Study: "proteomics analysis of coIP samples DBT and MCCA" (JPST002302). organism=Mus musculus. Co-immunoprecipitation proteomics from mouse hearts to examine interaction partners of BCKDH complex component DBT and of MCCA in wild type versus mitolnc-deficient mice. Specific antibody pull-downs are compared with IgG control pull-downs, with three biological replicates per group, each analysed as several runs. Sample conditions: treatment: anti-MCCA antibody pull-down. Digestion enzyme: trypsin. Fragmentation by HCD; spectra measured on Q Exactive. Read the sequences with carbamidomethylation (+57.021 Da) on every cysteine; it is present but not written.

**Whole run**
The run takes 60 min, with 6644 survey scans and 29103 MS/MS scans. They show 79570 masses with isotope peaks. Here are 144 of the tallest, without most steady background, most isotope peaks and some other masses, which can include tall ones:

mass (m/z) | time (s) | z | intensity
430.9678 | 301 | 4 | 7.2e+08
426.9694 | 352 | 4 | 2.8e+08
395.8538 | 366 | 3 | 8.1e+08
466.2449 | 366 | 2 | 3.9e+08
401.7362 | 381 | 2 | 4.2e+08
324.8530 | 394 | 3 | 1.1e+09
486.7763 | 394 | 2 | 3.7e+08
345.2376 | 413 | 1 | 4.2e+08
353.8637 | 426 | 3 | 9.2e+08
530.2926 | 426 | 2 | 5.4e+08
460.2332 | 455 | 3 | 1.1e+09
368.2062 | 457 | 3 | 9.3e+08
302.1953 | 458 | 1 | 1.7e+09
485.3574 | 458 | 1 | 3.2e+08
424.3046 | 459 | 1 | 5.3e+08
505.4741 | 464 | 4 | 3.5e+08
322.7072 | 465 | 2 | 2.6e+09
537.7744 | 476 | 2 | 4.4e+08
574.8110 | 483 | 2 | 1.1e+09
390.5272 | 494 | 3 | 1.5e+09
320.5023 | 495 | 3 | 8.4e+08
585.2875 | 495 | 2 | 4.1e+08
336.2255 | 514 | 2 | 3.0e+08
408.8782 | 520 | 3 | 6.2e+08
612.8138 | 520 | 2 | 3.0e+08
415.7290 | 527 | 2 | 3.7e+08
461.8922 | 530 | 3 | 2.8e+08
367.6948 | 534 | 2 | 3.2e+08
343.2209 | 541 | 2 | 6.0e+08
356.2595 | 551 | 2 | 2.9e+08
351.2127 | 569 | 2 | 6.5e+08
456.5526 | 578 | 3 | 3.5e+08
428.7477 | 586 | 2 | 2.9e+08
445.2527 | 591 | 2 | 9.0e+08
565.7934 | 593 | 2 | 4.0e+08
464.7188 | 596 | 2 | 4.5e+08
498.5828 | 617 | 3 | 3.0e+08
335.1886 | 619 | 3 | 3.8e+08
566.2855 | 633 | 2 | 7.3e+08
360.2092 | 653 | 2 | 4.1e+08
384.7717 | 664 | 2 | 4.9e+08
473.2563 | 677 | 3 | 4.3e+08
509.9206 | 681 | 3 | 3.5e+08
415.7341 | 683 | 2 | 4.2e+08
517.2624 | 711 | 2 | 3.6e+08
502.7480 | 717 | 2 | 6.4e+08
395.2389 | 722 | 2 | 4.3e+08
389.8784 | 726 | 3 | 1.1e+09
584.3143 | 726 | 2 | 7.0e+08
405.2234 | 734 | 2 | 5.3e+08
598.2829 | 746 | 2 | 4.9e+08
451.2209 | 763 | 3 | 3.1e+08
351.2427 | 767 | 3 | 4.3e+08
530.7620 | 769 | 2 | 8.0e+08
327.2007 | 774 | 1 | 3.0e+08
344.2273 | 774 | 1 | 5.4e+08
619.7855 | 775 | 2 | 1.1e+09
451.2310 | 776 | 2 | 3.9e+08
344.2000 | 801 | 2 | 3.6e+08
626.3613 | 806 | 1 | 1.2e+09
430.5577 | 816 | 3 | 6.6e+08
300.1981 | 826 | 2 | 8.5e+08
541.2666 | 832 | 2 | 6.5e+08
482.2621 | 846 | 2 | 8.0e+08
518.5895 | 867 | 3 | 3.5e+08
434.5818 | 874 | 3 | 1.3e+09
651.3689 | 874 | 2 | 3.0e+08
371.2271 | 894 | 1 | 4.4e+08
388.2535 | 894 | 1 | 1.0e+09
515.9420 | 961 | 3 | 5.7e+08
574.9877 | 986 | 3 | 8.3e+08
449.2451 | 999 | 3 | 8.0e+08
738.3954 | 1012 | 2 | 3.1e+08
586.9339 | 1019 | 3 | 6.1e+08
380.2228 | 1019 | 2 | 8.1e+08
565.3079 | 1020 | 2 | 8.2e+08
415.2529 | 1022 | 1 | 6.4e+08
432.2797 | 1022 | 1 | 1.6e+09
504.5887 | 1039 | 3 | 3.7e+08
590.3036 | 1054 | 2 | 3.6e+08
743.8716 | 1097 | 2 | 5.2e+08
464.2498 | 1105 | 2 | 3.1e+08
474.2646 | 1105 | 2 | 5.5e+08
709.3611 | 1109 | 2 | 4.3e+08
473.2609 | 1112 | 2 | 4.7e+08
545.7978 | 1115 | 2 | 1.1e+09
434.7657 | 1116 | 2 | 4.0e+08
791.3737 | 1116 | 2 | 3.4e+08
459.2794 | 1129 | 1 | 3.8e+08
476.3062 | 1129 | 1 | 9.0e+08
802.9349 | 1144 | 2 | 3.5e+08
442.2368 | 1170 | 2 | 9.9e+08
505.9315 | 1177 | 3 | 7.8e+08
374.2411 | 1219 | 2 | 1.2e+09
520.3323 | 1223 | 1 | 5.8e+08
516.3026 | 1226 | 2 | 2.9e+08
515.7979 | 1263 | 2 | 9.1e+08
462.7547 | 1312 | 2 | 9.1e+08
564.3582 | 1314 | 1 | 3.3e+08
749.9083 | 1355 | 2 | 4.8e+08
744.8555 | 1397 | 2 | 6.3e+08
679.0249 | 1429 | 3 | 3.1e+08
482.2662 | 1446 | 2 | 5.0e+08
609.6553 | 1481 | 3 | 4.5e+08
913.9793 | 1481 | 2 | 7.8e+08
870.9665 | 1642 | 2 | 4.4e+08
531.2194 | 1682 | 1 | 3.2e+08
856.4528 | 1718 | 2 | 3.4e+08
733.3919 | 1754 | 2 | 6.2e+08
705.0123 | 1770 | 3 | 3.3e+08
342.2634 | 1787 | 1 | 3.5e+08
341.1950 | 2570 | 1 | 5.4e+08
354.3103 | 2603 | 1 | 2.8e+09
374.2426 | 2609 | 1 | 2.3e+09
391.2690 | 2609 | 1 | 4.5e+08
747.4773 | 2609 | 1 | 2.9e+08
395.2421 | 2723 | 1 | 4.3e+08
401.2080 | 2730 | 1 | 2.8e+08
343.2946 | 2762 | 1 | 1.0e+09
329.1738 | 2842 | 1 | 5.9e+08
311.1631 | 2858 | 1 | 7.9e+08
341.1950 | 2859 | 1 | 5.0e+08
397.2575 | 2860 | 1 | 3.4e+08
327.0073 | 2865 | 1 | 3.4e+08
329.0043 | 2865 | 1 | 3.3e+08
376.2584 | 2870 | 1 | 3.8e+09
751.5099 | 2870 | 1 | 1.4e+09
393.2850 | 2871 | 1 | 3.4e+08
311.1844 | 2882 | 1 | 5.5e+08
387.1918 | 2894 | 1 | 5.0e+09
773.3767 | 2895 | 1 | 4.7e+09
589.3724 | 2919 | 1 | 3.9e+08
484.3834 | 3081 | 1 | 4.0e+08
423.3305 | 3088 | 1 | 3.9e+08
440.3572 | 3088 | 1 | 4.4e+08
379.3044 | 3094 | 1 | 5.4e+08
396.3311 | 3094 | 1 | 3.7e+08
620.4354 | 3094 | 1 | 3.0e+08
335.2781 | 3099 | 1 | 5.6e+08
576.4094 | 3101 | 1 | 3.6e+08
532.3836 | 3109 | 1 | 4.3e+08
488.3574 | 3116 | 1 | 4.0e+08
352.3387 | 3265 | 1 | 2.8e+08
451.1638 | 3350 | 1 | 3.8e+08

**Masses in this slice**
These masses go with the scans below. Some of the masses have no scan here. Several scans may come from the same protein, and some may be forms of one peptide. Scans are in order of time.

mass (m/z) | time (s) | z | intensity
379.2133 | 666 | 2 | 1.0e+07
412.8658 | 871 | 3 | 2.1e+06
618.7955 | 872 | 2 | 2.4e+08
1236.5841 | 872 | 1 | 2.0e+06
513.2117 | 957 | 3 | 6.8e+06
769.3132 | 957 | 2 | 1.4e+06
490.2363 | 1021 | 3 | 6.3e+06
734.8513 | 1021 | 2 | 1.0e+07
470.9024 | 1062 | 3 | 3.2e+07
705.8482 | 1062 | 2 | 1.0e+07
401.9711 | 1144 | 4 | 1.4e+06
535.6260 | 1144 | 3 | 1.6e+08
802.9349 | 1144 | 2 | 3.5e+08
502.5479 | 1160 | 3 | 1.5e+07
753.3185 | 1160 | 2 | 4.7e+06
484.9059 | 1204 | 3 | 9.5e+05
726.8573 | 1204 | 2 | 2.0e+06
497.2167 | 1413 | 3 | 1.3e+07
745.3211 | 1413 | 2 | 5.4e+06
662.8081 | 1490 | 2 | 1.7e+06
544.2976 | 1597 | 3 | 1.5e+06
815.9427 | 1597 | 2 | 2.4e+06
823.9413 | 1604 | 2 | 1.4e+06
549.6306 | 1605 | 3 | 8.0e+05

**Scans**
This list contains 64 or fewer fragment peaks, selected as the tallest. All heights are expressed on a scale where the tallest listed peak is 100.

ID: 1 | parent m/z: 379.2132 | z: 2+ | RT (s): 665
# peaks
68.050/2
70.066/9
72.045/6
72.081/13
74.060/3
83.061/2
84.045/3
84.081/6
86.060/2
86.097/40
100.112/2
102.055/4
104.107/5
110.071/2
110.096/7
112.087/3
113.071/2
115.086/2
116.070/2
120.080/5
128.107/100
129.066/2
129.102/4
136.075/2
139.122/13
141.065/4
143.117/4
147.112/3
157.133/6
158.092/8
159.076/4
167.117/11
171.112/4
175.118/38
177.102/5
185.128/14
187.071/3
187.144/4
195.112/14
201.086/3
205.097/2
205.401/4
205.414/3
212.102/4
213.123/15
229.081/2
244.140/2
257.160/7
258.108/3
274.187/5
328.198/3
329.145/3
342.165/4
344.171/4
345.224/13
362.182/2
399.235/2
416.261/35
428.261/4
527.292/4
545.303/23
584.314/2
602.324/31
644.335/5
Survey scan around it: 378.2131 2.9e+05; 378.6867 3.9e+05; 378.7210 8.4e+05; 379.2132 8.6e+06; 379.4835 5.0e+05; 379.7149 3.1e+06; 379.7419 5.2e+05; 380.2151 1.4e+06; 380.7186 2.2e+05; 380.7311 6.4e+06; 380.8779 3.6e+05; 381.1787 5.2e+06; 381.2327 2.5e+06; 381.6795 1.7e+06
Rank 1: [Acetyl]-LGEAAVR
ID confidence: probable
From: Methylcrotonoyl-CoA carboxylase subunit alpha, mitochondrial (Mccc1, Q99MR8)
Matched peaks: y1 (175.118), y2 (274.187), y3 (345.224), y4 (416.261), y5 (545.303), y6 (602.324), b2 (213.123), b3 (342.165), y1-NH3 (158.092), y2-NH3 (257.160), y3-NH3 (328.198), y4-NH3 (399.235), y5-H2O (527.292), y6-H2O (584.314), b2-H2O (195.112), a1 (128.107), a2 (185.128), internal AV-CO (143.117), internal GE-CO (159.076), internal AV (171.112), internal GE (187.071), internal EA (201.086), internal GEA (258.108), internal GEAA (329.145), imm(V) (72.081), imm(E-H2O) (84.045), imm(L/I) (86.097), imm(E) (102.055), imm(R-NH3) (112.087)

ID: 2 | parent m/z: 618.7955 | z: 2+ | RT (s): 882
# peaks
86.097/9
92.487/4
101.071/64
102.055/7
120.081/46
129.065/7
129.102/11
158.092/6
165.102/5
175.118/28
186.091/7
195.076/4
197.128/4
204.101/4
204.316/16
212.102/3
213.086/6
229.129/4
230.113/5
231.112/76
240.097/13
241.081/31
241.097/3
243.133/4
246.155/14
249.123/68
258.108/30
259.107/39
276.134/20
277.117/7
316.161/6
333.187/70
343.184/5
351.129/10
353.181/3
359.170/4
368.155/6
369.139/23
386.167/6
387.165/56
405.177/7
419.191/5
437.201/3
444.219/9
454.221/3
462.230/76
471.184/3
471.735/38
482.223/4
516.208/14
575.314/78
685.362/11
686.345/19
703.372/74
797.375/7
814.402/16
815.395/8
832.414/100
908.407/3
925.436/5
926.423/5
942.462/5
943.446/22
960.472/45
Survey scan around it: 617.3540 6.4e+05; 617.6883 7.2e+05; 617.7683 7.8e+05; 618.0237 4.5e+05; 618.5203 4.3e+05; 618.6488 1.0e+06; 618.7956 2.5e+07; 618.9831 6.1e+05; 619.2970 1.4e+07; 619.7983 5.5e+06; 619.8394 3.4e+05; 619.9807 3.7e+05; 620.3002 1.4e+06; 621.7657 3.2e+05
Rank 1: EFQEQLESAR
ID confidence: secure
From: Methylcrotonoyl-CoA carboxylase subunit alpha, mitochondrial (Mccc1, Q99MR8)
Matched peaks: y1 (175.118), y2 (246.155), y3 (333.187), y4 (462.230), y5 (575.314), y6 (703.372), y7 (832.414), y8 (960.472), b2 (277.117), b3 (405.177), y1-NH3 (158.092), y2-NH3 (229.129), y3-NH3 (316.161), y4-H2O (444.219), y6-H2O (685.362), y6-NH3 (686.345), y6-H2O^2+ (343.184), y7-H2O (814.402), y8-H2O (942.462), y8-NH3 (943.446), y8-H2O^2+ (471.735), b2-H2O (259.107), b3-H2O (387.165), b4-H2O (516.208), a1 (102.055), a2 (249.123), internal QE-CO (230.113), internal QE-H2O (240.097), internal LE (243.133), internal QE (258.108), internal FQ (276.134), internal QEQ-H2O (368.155), internal QEQ (386.167), imm(L/I) (86.097), imm(Q) (101.071), imm(F) (120.081)

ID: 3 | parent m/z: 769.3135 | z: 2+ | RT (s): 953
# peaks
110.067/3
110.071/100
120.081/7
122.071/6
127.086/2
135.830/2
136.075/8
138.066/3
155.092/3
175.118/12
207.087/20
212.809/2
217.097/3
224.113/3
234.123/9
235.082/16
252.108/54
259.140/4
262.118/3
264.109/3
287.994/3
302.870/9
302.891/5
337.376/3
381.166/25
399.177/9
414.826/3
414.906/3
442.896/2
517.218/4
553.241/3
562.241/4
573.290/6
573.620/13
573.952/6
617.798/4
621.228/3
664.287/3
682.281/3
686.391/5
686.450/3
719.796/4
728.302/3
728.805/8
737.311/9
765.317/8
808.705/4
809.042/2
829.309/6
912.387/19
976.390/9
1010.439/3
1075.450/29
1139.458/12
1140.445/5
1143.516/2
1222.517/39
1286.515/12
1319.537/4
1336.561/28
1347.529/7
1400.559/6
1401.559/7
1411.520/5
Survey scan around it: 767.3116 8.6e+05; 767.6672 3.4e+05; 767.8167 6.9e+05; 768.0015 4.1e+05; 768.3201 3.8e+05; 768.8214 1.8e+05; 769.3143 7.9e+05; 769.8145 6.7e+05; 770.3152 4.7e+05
Rank 1: HNFYFM[Oxidation]EM[Dioxidation]NTR
ID confidence: probable
From: Methylcrotonoyl-CoA carboxylase subunit alpha, mitochondrial (Mccc1, Q99MR8)
Matched peaks: y1 (175.118), y4 (553.241), y5 (682.281), y6 (829.309), y7 (976.390), y8 (1139.458), y9 (1286.515), y10 (1400.559), b2 (252.108), b3 (399.177), b4 (562.241), y2-NH3 (259.140), y6-CH4SO (765.317), y7-CH4SO (912.387), y8-CH4SO (1075.450), y9-CH4SO (1222.517), y10-CH4SO (1336.561), b2-NH3 (235.082), b3-H2O (381.166), a2 (224.113), prec-CH4SO^2+ (737.311), internal NF-CO (234.123), internal NF (262.118), imm(H) (110.071), imm(F) (120.081), imm(Y) (136.075), y10 13C (1401.559)

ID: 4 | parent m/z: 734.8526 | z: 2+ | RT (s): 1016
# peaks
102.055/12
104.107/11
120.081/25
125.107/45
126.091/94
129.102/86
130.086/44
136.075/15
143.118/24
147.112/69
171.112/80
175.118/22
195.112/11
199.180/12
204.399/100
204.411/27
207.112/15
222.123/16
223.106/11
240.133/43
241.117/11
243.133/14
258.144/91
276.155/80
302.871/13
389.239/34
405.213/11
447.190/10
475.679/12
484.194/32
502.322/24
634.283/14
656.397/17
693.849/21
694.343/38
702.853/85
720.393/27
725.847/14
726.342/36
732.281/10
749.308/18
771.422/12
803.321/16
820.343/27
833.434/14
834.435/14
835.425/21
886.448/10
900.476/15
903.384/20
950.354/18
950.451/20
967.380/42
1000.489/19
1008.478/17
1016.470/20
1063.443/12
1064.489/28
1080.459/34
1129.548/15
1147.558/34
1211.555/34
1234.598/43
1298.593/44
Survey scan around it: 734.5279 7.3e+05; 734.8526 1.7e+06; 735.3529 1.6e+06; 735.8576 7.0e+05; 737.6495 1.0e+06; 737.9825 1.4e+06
Rank 1: [Acetyl]-KSFNDDAM[Oxidation]LIEK
ID confidence: probable
From: Methylcrotonoyl-CoA carboxylase subunit alpha, mitochondrial (Mccc1, Q99MR8)
Matched peaks: y1 (147.112), y2 (276.155), y3 (389.239), y4 (502.322), y6 (720.393), y7 (835.425), y8 (950.451), y9 (1064.489), y10 (1211.555), y11 (1298.593), b1 (171.112), b2 (258.144), b3 (405.213), b5 (634.283), b6 (749.308), b7 (820.343), b8 (967.380), b8^2+ (484.194), b9 (1080.459), y1-H2O (129.102), y1-NH3 (130.086), y6-CH4SO (656.397), y7-CH4SO (771.422), y8-CH4SO (886.448), y9-CH4SO (1000.489), y10-CH4SO (1147.558), y11-CH4SO (1234.598), b2-H2O (240.133), b2-NH3 (241.117), b6-NH3 (732.281), b7-NH3 (803.321), b8-CH4SO (903.384), b8-NH3 (950.354), b8-NH3^2+ (475.679), b9-CH4SO (1016.470), b9-NH3 (1063.443), b10-CH4SO (1129.548), a1 (143.118), prec-CH4SO^2+ (702.853), prec-H2O^2+ (725.847), prec-NH3^2+ (726.342), internal IE (243.133), internal DAM[Oxidation]L (447.190), imm(E) (102.055), imm(F) (120.081)

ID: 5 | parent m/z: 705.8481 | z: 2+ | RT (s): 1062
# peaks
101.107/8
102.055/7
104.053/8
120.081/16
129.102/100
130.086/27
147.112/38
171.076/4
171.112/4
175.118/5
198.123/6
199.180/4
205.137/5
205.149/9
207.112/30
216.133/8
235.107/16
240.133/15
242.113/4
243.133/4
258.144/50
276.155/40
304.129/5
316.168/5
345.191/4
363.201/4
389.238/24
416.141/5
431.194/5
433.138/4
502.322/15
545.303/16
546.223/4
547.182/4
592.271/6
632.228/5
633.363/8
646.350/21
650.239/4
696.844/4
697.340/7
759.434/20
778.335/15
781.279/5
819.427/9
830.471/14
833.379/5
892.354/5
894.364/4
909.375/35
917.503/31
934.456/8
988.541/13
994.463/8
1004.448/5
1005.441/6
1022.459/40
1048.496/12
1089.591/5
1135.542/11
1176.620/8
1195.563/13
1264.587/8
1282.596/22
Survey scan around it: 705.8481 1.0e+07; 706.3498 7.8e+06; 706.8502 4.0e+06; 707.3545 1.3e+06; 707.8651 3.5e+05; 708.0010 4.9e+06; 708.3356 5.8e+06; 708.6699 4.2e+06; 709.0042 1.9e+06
Against scan 4, this peptide measures about 58.01 Da lighter. Shared peaks include that scan's y1, y2, y3 and y4. Shifted by that mass: scan 4's b8 to 909.375, b9 to 1022.459.
Rank 1: KSFNDDAMLIEK
ID confidence: secure
From: Methylcrotonoyl-CoA carboxylase subunit alpha, mitochondrial (Mccc1, Q99MR8)
Matched peaks: y1 (147.112), y2 (276.155), y3 (389.238), y4 (502.322), y5 (633.363), y7 (819.427), y8 (934.456), y9 (1048.496), y10 (1195.563), y11 (1282.596), b2 (216.133), b3 (363.201), b5 (592.271), b7 (778.335), b8 (909.375), b9 (1022.459), b10 (1135.542), b11 (1264.587), y1-H2O (129.102), y1-NH3 (130.086), y2-H2O (258.144), b2-H2O (198.123), b3-H2O (345.191), b8-NH3 (892.354), b9-H2O (1004.448), b9-NH3 (1005.441), a1 (101.107), a9 (994.463), prec-H2O^2+ (696.844), prec-NH3^2+ (697.340), internal SF-CO (207.112), internal SF (235.107), internal IE (243.133), internal AML (316.168), internal NDDA (416.141), internal DAML (431.194), internal DDAM (433.138), imm(E) (102.055), imm(M) (104.053), imm(F) (120.081)

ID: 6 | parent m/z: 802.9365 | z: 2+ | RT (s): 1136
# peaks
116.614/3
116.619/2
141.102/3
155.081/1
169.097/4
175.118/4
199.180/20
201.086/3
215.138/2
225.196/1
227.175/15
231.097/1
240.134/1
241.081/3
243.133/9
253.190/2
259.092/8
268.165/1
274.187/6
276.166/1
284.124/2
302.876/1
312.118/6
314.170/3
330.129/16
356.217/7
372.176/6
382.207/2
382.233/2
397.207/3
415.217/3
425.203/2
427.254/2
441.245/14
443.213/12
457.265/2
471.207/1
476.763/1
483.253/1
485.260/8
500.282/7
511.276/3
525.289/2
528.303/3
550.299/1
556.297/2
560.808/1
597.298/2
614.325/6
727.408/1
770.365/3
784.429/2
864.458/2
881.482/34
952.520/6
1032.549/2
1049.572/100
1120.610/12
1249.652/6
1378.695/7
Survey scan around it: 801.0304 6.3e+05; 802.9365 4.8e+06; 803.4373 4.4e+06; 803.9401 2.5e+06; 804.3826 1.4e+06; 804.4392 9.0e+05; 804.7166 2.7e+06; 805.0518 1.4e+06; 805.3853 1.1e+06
Rank 1: IIEEAPAPGINPEVR
ID confidence: secure
From: Methylcrotonoyl-CoA carboxylase subunit alpha, mitochondrial (Mccc1, Q99MR8)
Matched peaks: y1 (175.118), y2 (274.187), y4 (500.282), y5 (614.325), y6 (727.408), y7 (784.429), y8 (881.482), y8^2+ (441.245), y9 (952.520), y9^2+ (476.763), y10 (1049.572), y10^2+ (525.289), y11 (1120.610), y11^2+ (560.808), y12 (1249.652), y13 (1378.695), b2 (227.175), b3 (356.217), b4 (485.260), b5 (556.297), y4-NH3 (483.253), y5-NH3 (597.298), y8-NH3 (864.458), y10-NH3 (1032.549), a2 (199.180), a4 (457.265), a5 (528.303), internal AP-CO (141.102), internal PG (155.081), internal AP (169.097), internal EA (201.086), internal IE-CO (215.138), internal EE-CO (231.097), internal APA (240.134), internal EE-H2O (241.081), internal IE (243.133), internal EE (259.092), internal PGI (268.165), internal EEA-H2O (312.118), internal EEA (330.129), internal IEE (372.176), internal PGIN (382.207), internal IEEA (443.213), internal PAPGIN (550.299)

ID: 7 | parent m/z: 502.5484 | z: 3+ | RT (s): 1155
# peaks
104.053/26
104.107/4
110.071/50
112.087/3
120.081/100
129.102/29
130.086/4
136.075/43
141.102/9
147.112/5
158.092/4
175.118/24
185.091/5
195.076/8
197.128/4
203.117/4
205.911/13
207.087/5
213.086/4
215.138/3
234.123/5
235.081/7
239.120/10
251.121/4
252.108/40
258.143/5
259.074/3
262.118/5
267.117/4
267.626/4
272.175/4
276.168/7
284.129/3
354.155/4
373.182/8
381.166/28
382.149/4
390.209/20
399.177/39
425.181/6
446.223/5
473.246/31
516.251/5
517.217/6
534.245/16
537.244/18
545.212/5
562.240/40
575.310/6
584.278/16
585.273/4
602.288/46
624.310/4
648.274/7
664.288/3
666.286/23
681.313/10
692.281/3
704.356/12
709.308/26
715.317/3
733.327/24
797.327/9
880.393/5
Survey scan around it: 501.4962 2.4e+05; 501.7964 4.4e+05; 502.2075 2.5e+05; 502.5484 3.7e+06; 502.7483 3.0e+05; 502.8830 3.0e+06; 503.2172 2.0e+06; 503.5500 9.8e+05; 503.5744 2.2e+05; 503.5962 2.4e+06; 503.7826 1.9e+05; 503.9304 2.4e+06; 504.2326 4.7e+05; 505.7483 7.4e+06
Relative to scan 3, the neutral mass is about 31.99 Da lighter. Recurring here: scan 3's b2, b3, b4 and y1. Shifted by that mass: scan 3's y6 to 797.327.
Rank 1: HNFYFMEM[Oxidation]NTR
ID confidence: secure
From: Methylcrotonoyl-CoA carboxylase subunit alpha, mitochondrial (Mccc1, Q99MR8)
Matched peaks: y1 (175.118), y2 (276.168), y3 (390.209), y4 (537.244), y5 (666.286), y6 (797.327), b2 (252.108), b3 (399.177), b4 (562.240), b5 (709.308), y1-NH3 (158.092), y3-NH3 (373.182), y4-CH4SO (473.246), y5-CH4SO (602.288), y5-H2O (648.274), y6-CH4SO (733.327), y7-CH4SO (880.393), b2-NH3 (235.081), b3-H2O (381.166), b3-NH3 (382.149), b4-NH3 (545.212), b5-NH3 (692.281), a4 (534.245), a5 (681.313), internal NF-CO (234.123), internal NF (262.118), internal NFY (425.181), imm(M) (104.053), imm(H) (110.071), imm(R-NH3) (112.087), imm(F) (120.081), imm(Y) (136.075)

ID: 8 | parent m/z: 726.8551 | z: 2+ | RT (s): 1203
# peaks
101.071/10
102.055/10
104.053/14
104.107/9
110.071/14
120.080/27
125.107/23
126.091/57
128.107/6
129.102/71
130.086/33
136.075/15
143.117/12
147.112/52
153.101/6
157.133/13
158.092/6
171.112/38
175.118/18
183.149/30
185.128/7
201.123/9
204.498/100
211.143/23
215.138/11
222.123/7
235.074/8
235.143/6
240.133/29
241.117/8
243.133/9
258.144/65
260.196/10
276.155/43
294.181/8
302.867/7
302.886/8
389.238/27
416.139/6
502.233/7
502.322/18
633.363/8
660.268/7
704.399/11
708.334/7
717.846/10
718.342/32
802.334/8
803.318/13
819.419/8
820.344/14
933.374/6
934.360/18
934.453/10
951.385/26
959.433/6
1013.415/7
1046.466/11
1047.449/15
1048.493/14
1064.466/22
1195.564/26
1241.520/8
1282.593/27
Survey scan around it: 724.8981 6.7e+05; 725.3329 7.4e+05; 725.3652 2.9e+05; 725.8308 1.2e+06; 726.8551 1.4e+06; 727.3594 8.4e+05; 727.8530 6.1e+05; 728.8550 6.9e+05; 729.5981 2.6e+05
Compared with scan 4, the neutral mass is about 16.00 Da lighter. Shared peaks include that scan's b1, b2, b7, y1, y2, y3 and y4. Shifted by that mass: scan 4's b8 to 951.385, b9 to 1064.466, y6 to 704.399, y7 to 819.419, y8 to 934.453.
Rank 1: [Acetyl]-KSFNDDAMLIEK
ID confidence: probable
From: Methylcrotonoyl-CoA carboxylase subunit alpha, mitochondrial (Mccc1, Q99MR8)
Matched peaks: y1 (147.112), y2 (276.155), y3 (389.238), y4 (502.322), y5 (633.363), y6 (704.399), y7 (819.419), y8 (934.453), y9 (1048.493), y10 (1195.564), y11 (1282.593), b1 (171.112), b2 (258.144), b7 (820.344), b8 (951.385), b9 (1064.466), y1-H2O (129.102), y1-NH3 (130.086), b2-H2O (240.133), b2-NH3 (241.117), b4-NH3 (502.233), b7-H2O (802.334), b7-NH3 (803.318), b8-H2O (933.374), b8-NH3 (934.360), b9-H2O (1046.466), b9-NH3 (1047.449), a1 (143.117), prec-H2O^2+ (717.846), prec-NH3^2+ (718.342), internal IE-CO (215.138), internal IE (243.133), internal NDDA (416.139), imm(E) (102.055), imm(M) (104.053), imm(F) (120.080)

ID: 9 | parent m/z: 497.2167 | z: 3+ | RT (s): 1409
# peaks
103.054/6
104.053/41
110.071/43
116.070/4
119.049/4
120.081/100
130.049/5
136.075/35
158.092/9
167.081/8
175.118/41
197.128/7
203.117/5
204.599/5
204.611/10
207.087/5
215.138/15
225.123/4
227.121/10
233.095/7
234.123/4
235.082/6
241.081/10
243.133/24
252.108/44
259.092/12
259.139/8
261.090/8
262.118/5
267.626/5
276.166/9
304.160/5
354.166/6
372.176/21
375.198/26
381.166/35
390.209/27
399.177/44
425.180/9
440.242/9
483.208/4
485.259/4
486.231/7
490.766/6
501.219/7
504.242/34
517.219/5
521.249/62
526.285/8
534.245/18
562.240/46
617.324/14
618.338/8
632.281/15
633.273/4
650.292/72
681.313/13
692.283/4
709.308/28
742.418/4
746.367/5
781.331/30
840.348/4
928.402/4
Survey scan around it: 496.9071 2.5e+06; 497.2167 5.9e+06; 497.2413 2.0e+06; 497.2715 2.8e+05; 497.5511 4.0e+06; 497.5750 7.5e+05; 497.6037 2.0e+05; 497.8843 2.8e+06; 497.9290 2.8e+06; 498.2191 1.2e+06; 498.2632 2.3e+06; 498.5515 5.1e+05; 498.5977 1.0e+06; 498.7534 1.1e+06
Relative to scan 7, this peptide measures about 16.00 Da lighter. Recurring here: scan 7's b2, b3, b4, b5, y1, y2 and y3. Moved by the same mass: that scan's y4 to 521.249, y5 to 650.292, y6 to 781.331.
Rank 1: HNFYFMEMNTR
ID confidence: secure
From: Methylcrotonoyl-CoA carboxylase subunit alpha, mitochondrial (Mccc1, Q99MR8)
Matched peaks: y1 (175.118), y2 (276.166), y3 (390.209), y4 (521.249), y5 (650.292), y6 (781.331), y7 (928.402), b2 (252.108), b3 (399.177), b4 (562.240), b5 (709.308), b6 (840.348), y1-NH3 (158.092), y2-NH3 (259.139), y5-H2O (632.281), b2-NH3 (235.082), b3-H2O (381.166), b5-NH3 (692.283), a4 (534.245), a5 (681.313), internal ME-CO (233.095), internal NF-CO (234.123), internal ME (261.090), internal NF (262.118), internal NFY (425.180), imm(M) (104.053), imm(H) (110.071), imm(F) (120.081), imm(Y) (136.075)
Probable co-eluting peptide: IEELEEEIEAER [z=3] - b2 (243.133), y2 (304.160), b3 (372.176), y3 (375.198), b4 (485.259), y4 (504.242), y5 (617.324), y6 (746.367)

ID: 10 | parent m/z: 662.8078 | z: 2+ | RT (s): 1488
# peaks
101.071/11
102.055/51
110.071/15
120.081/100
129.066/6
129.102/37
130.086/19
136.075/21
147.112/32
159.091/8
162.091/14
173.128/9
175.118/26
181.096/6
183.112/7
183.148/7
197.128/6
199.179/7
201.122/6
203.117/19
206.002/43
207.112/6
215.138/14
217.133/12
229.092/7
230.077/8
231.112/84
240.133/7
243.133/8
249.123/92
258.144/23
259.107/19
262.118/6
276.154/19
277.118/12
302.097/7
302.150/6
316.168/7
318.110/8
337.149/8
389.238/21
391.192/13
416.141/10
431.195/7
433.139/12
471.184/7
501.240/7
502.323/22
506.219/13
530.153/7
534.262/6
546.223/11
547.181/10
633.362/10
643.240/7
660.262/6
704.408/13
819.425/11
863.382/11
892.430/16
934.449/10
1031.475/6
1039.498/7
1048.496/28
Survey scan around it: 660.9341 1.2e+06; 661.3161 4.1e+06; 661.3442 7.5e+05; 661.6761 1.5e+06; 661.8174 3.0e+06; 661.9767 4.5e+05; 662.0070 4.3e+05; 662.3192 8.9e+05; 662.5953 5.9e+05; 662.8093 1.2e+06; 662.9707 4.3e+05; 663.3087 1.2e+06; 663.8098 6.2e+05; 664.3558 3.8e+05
Against scan 8, this peptide measures about 128.09 Da lighter. The peaks in common include scan 8's y1, y2, y3, y4, y5, y7, y8 and y9.
Rank 1: [Acetyl]-SFNDDAMLIEK
ID confidence: probable
From: Methylcrotonoyl-CoA carboxylase subunit alpha, mitochondrial (Mccc1, Q99MR8)
Matched peaks: y1 (147.112), y2 (276.154), y3 (389.238), y4 (502.323), y5 (633.362), y7 (819.425), y8 (934.449), y9 (1048.496), b2 (277.118), y1-H2O (129.102), y1-NH3 (130.086), y2-H2O (258.144), y9-NH3 (1031.475), b2-H2O (259.107), a1 (102.055), a2 (249.123), internal IE-CO (215.138), internal ND (230.077), internal IE (243.133), internal FN (262.118), internal DDA (302.097), internal AML (316.168), internal DAM (318.110), internal NDDA (416.141), internal DAML (431.195), internal DDAM (433.139), imm(F) (120.081)

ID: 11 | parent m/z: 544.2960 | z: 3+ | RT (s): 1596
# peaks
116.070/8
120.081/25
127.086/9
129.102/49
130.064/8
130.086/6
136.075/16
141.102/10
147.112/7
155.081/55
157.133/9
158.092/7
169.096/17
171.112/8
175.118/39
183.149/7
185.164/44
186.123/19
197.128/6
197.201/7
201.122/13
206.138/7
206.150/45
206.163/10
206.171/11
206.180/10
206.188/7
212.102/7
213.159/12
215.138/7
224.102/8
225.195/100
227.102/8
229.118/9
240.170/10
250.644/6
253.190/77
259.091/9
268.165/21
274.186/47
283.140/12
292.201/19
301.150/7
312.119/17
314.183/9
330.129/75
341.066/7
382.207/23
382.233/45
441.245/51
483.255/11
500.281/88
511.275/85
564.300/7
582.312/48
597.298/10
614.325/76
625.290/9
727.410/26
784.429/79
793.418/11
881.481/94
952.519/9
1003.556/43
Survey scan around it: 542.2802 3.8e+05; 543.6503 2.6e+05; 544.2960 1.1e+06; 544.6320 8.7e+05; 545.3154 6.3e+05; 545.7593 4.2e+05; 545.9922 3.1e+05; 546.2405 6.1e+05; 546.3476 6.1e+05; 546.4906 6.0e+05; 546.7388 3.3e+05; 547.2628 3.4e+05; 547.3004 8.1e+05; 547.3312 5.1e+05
Against scan 6, this peptide measures about 26.01 Da heavier. The peaks in common include that scan's y2, y4, y5, y6, y7, y8, y8^2+ and y9. Shifted by that mass: that scan's b2 to 253.190, b3 to 382.233, b4 to 511.275, b5 to 582.312.
Rank 1: [Delta:H(2)C(2)]-IIEEAPAPGINPEVR
ID confidence: probable
From: Methylcrotonoyl-CoA carboxylase subunit alpha, mitochondrial (Mccc1, Q99MR8)
Matched peaks: y1 (175.118), y2 (274.186), y4 (500.281), y4^2+ (250.644), y5 (614.325), y6 (727.410), y7 (784.429), y8 (881.481), y8^2+ (441.245), y9 (952.519), b2 (253.190), b3 (382.233), b4 (511.275), b5 (582.312), y1-NH3 (158.092), y4-NH3 (483.255), y5-NH3 (597.298), b5-H2O (564.300), a2 (225.195), internal PG-CO (127.086), internal AP-CO (141.102), internal PG (155.081), internal AP (169.096), internal GI (171.112), internal EV-CO (201.122), internal NP (212.102), internal PE (227.102), internal EV (229.118), internal EE (259.091), internal PGI (268.165), internal EEA-H2O (312.119), internal EEA (330.129), internal PGIN (382.207)

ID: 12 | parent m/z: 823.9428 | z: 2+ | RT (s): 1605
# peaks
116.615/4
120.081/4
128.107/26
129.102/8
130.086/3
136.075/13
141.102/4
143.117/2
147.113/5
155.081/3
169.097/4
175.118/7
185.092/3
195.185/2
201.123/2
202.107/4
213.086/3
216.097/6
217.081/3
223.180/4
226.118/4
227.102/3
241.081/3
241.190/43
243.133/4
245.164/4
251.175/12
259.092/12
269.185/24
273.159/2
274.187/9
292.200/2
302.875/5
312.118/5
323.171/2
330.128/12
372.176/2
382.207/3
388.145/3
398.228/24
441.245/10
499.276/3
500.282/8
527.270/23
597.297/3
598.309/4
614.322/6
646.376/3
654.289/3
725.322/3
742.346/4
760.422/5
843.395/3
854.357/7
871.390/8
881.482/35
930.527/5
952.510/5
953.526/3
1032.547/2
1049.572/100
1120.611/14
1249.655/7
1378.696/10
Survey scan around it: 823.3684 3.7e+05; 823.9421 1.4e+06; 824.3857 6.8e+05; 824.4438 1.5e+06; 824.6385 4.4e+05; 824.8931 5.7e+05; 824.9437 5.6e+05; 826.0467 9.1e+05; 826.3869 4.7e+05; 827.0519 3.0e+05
Compared with scan 6, the neutral mass is about 42.01 Da heavier. Shared peaks include scan 6's y4, y5, y8, y8^2+, y10, y11, y12 and y13. Shifted by that mass: that scan's b2 to 269.185, b3 to 398.228, b4 to 527.270, b5 to 598.309.
Rank 1: [Acetyl]-IIEEAPAPGINPEVR
ID confidence: probable
From: Methylcrotonoyl-CoA carboxylase subunit alpha, mitochondrial (Mccc1, Q99MR8)
Matched peaks: y1 (175.118), y2 (274.187), y4 (500.282), y5 (614.322), y8 (881.482), y8^2+ (441.245), y10 (1049.572), y11 (1120.611), y12 (1249.655), y13 (1378.696), b2 (269.185), b3 (398.228), b4 (527.270), b5 (598.309), y5-NH3 (597.297), y10-NH3 (1032.547), b2-H2O (251.175), a1 (128.107), a2 (241.190), a4 (499.276), internal AP-CO (141.102), internal PG (155.081), internal AP (169.097), internal APG (226.118), internal PE (227.102), internal EE-H2O (241.081), internal IE (243.133), internal EE (259.092), internal EEA-H2O (312.118), internal PAPG (323.171), internal EEA (330.128), internal IEE (372.176), internal PGIN (382.207)

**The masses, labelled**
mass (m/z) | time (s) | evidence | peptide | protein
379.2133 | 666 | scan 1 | [Acetyl]-LGEAAVR | Mccc1
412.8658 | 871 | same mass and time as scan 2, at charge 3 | EFQEQLESAR | Mccc1
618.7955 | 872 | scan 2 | EFQEQLESAR | Mccc1
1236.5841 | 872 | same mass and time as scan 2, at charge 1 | EFQEQLESAR | Mccc1
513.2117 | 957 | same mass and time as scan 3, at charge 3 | HNFYFM[Oxidation]EM[Dioxidation]NTR | Mccc1
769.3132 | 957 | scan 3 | HNFYFM[Oxidation]EM[Dioxidation]NTR | Mccc1
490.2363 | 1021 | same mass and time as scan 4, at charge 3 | [Acetyl]-KSFNDDAM[Oxidation]LIEK | Mccc1
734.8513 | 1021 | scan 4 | [Acetyl]-KSFNDDAM[Oxidation]LIEK | Mccc1
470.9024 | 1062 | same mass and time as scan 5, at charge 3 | KSFNDDAMLIEK | Mccc1
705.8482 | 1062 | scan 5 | KSFNDDAMLIEK | Mccc1
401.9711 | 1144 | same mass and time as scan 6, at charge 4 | IIEEAPAPGINPEVR | Mccc1
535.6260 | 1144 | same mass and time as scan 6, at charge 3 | IIEEAPAPGINPEVR | Mccc1
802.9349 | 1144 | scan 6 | IIEEAPAPGINPEVR | Mccc1
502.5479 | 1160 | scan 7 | HNFYFMEM[Oxidation]NTR | Mccc1
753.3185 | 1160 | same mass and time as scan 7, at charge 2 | HNFYFMEM[Oxidation]NTR | Mccc1
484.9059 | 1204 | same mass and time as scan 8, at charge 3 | [Acetyl]-KSFNDDAMLIEK | Mccc1
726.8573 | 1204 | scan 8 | [Acetyl]-KSFNDDAMLIEK | Mccc1
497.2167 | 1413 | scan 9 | HNFYFMEMNTR | Mccc1
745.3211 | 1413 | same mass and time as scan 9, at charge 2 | HNFYFMEMNTR | Mccc1
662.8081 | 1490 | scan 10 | [Acetyl]-SFNDDAMLIEK | Mccc1
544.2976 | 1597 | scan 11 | [Delta:H(2)C(2)]-IIEEAPAPGINPEVR | Mccc1
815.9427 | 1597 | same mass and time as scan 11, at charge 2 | [Delta:H(2)C(2)]-IIEEAPAPGINPEVR | Mccc1
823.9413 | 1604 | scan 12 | [Acetyl]-IIEEAPAPGINPEVR | Mccc1
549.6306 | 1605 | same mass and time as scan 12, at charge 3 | [Acetyl]-IIEEAPAPGINPEVR | Mccc1

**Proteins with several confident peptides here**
- Scans 1, 2, 3, 4, 5, 6, 7, 8, 9, 10, 11 and 12: 6 peptides of Methylcrotonoyl-CoA carboxylase subunit alpha, mitochondrial (Mccc1, Q99MR8). These scans cover residues 219-228, 233-244, 281-295, 298-304 and 325-335 of its 717 residues.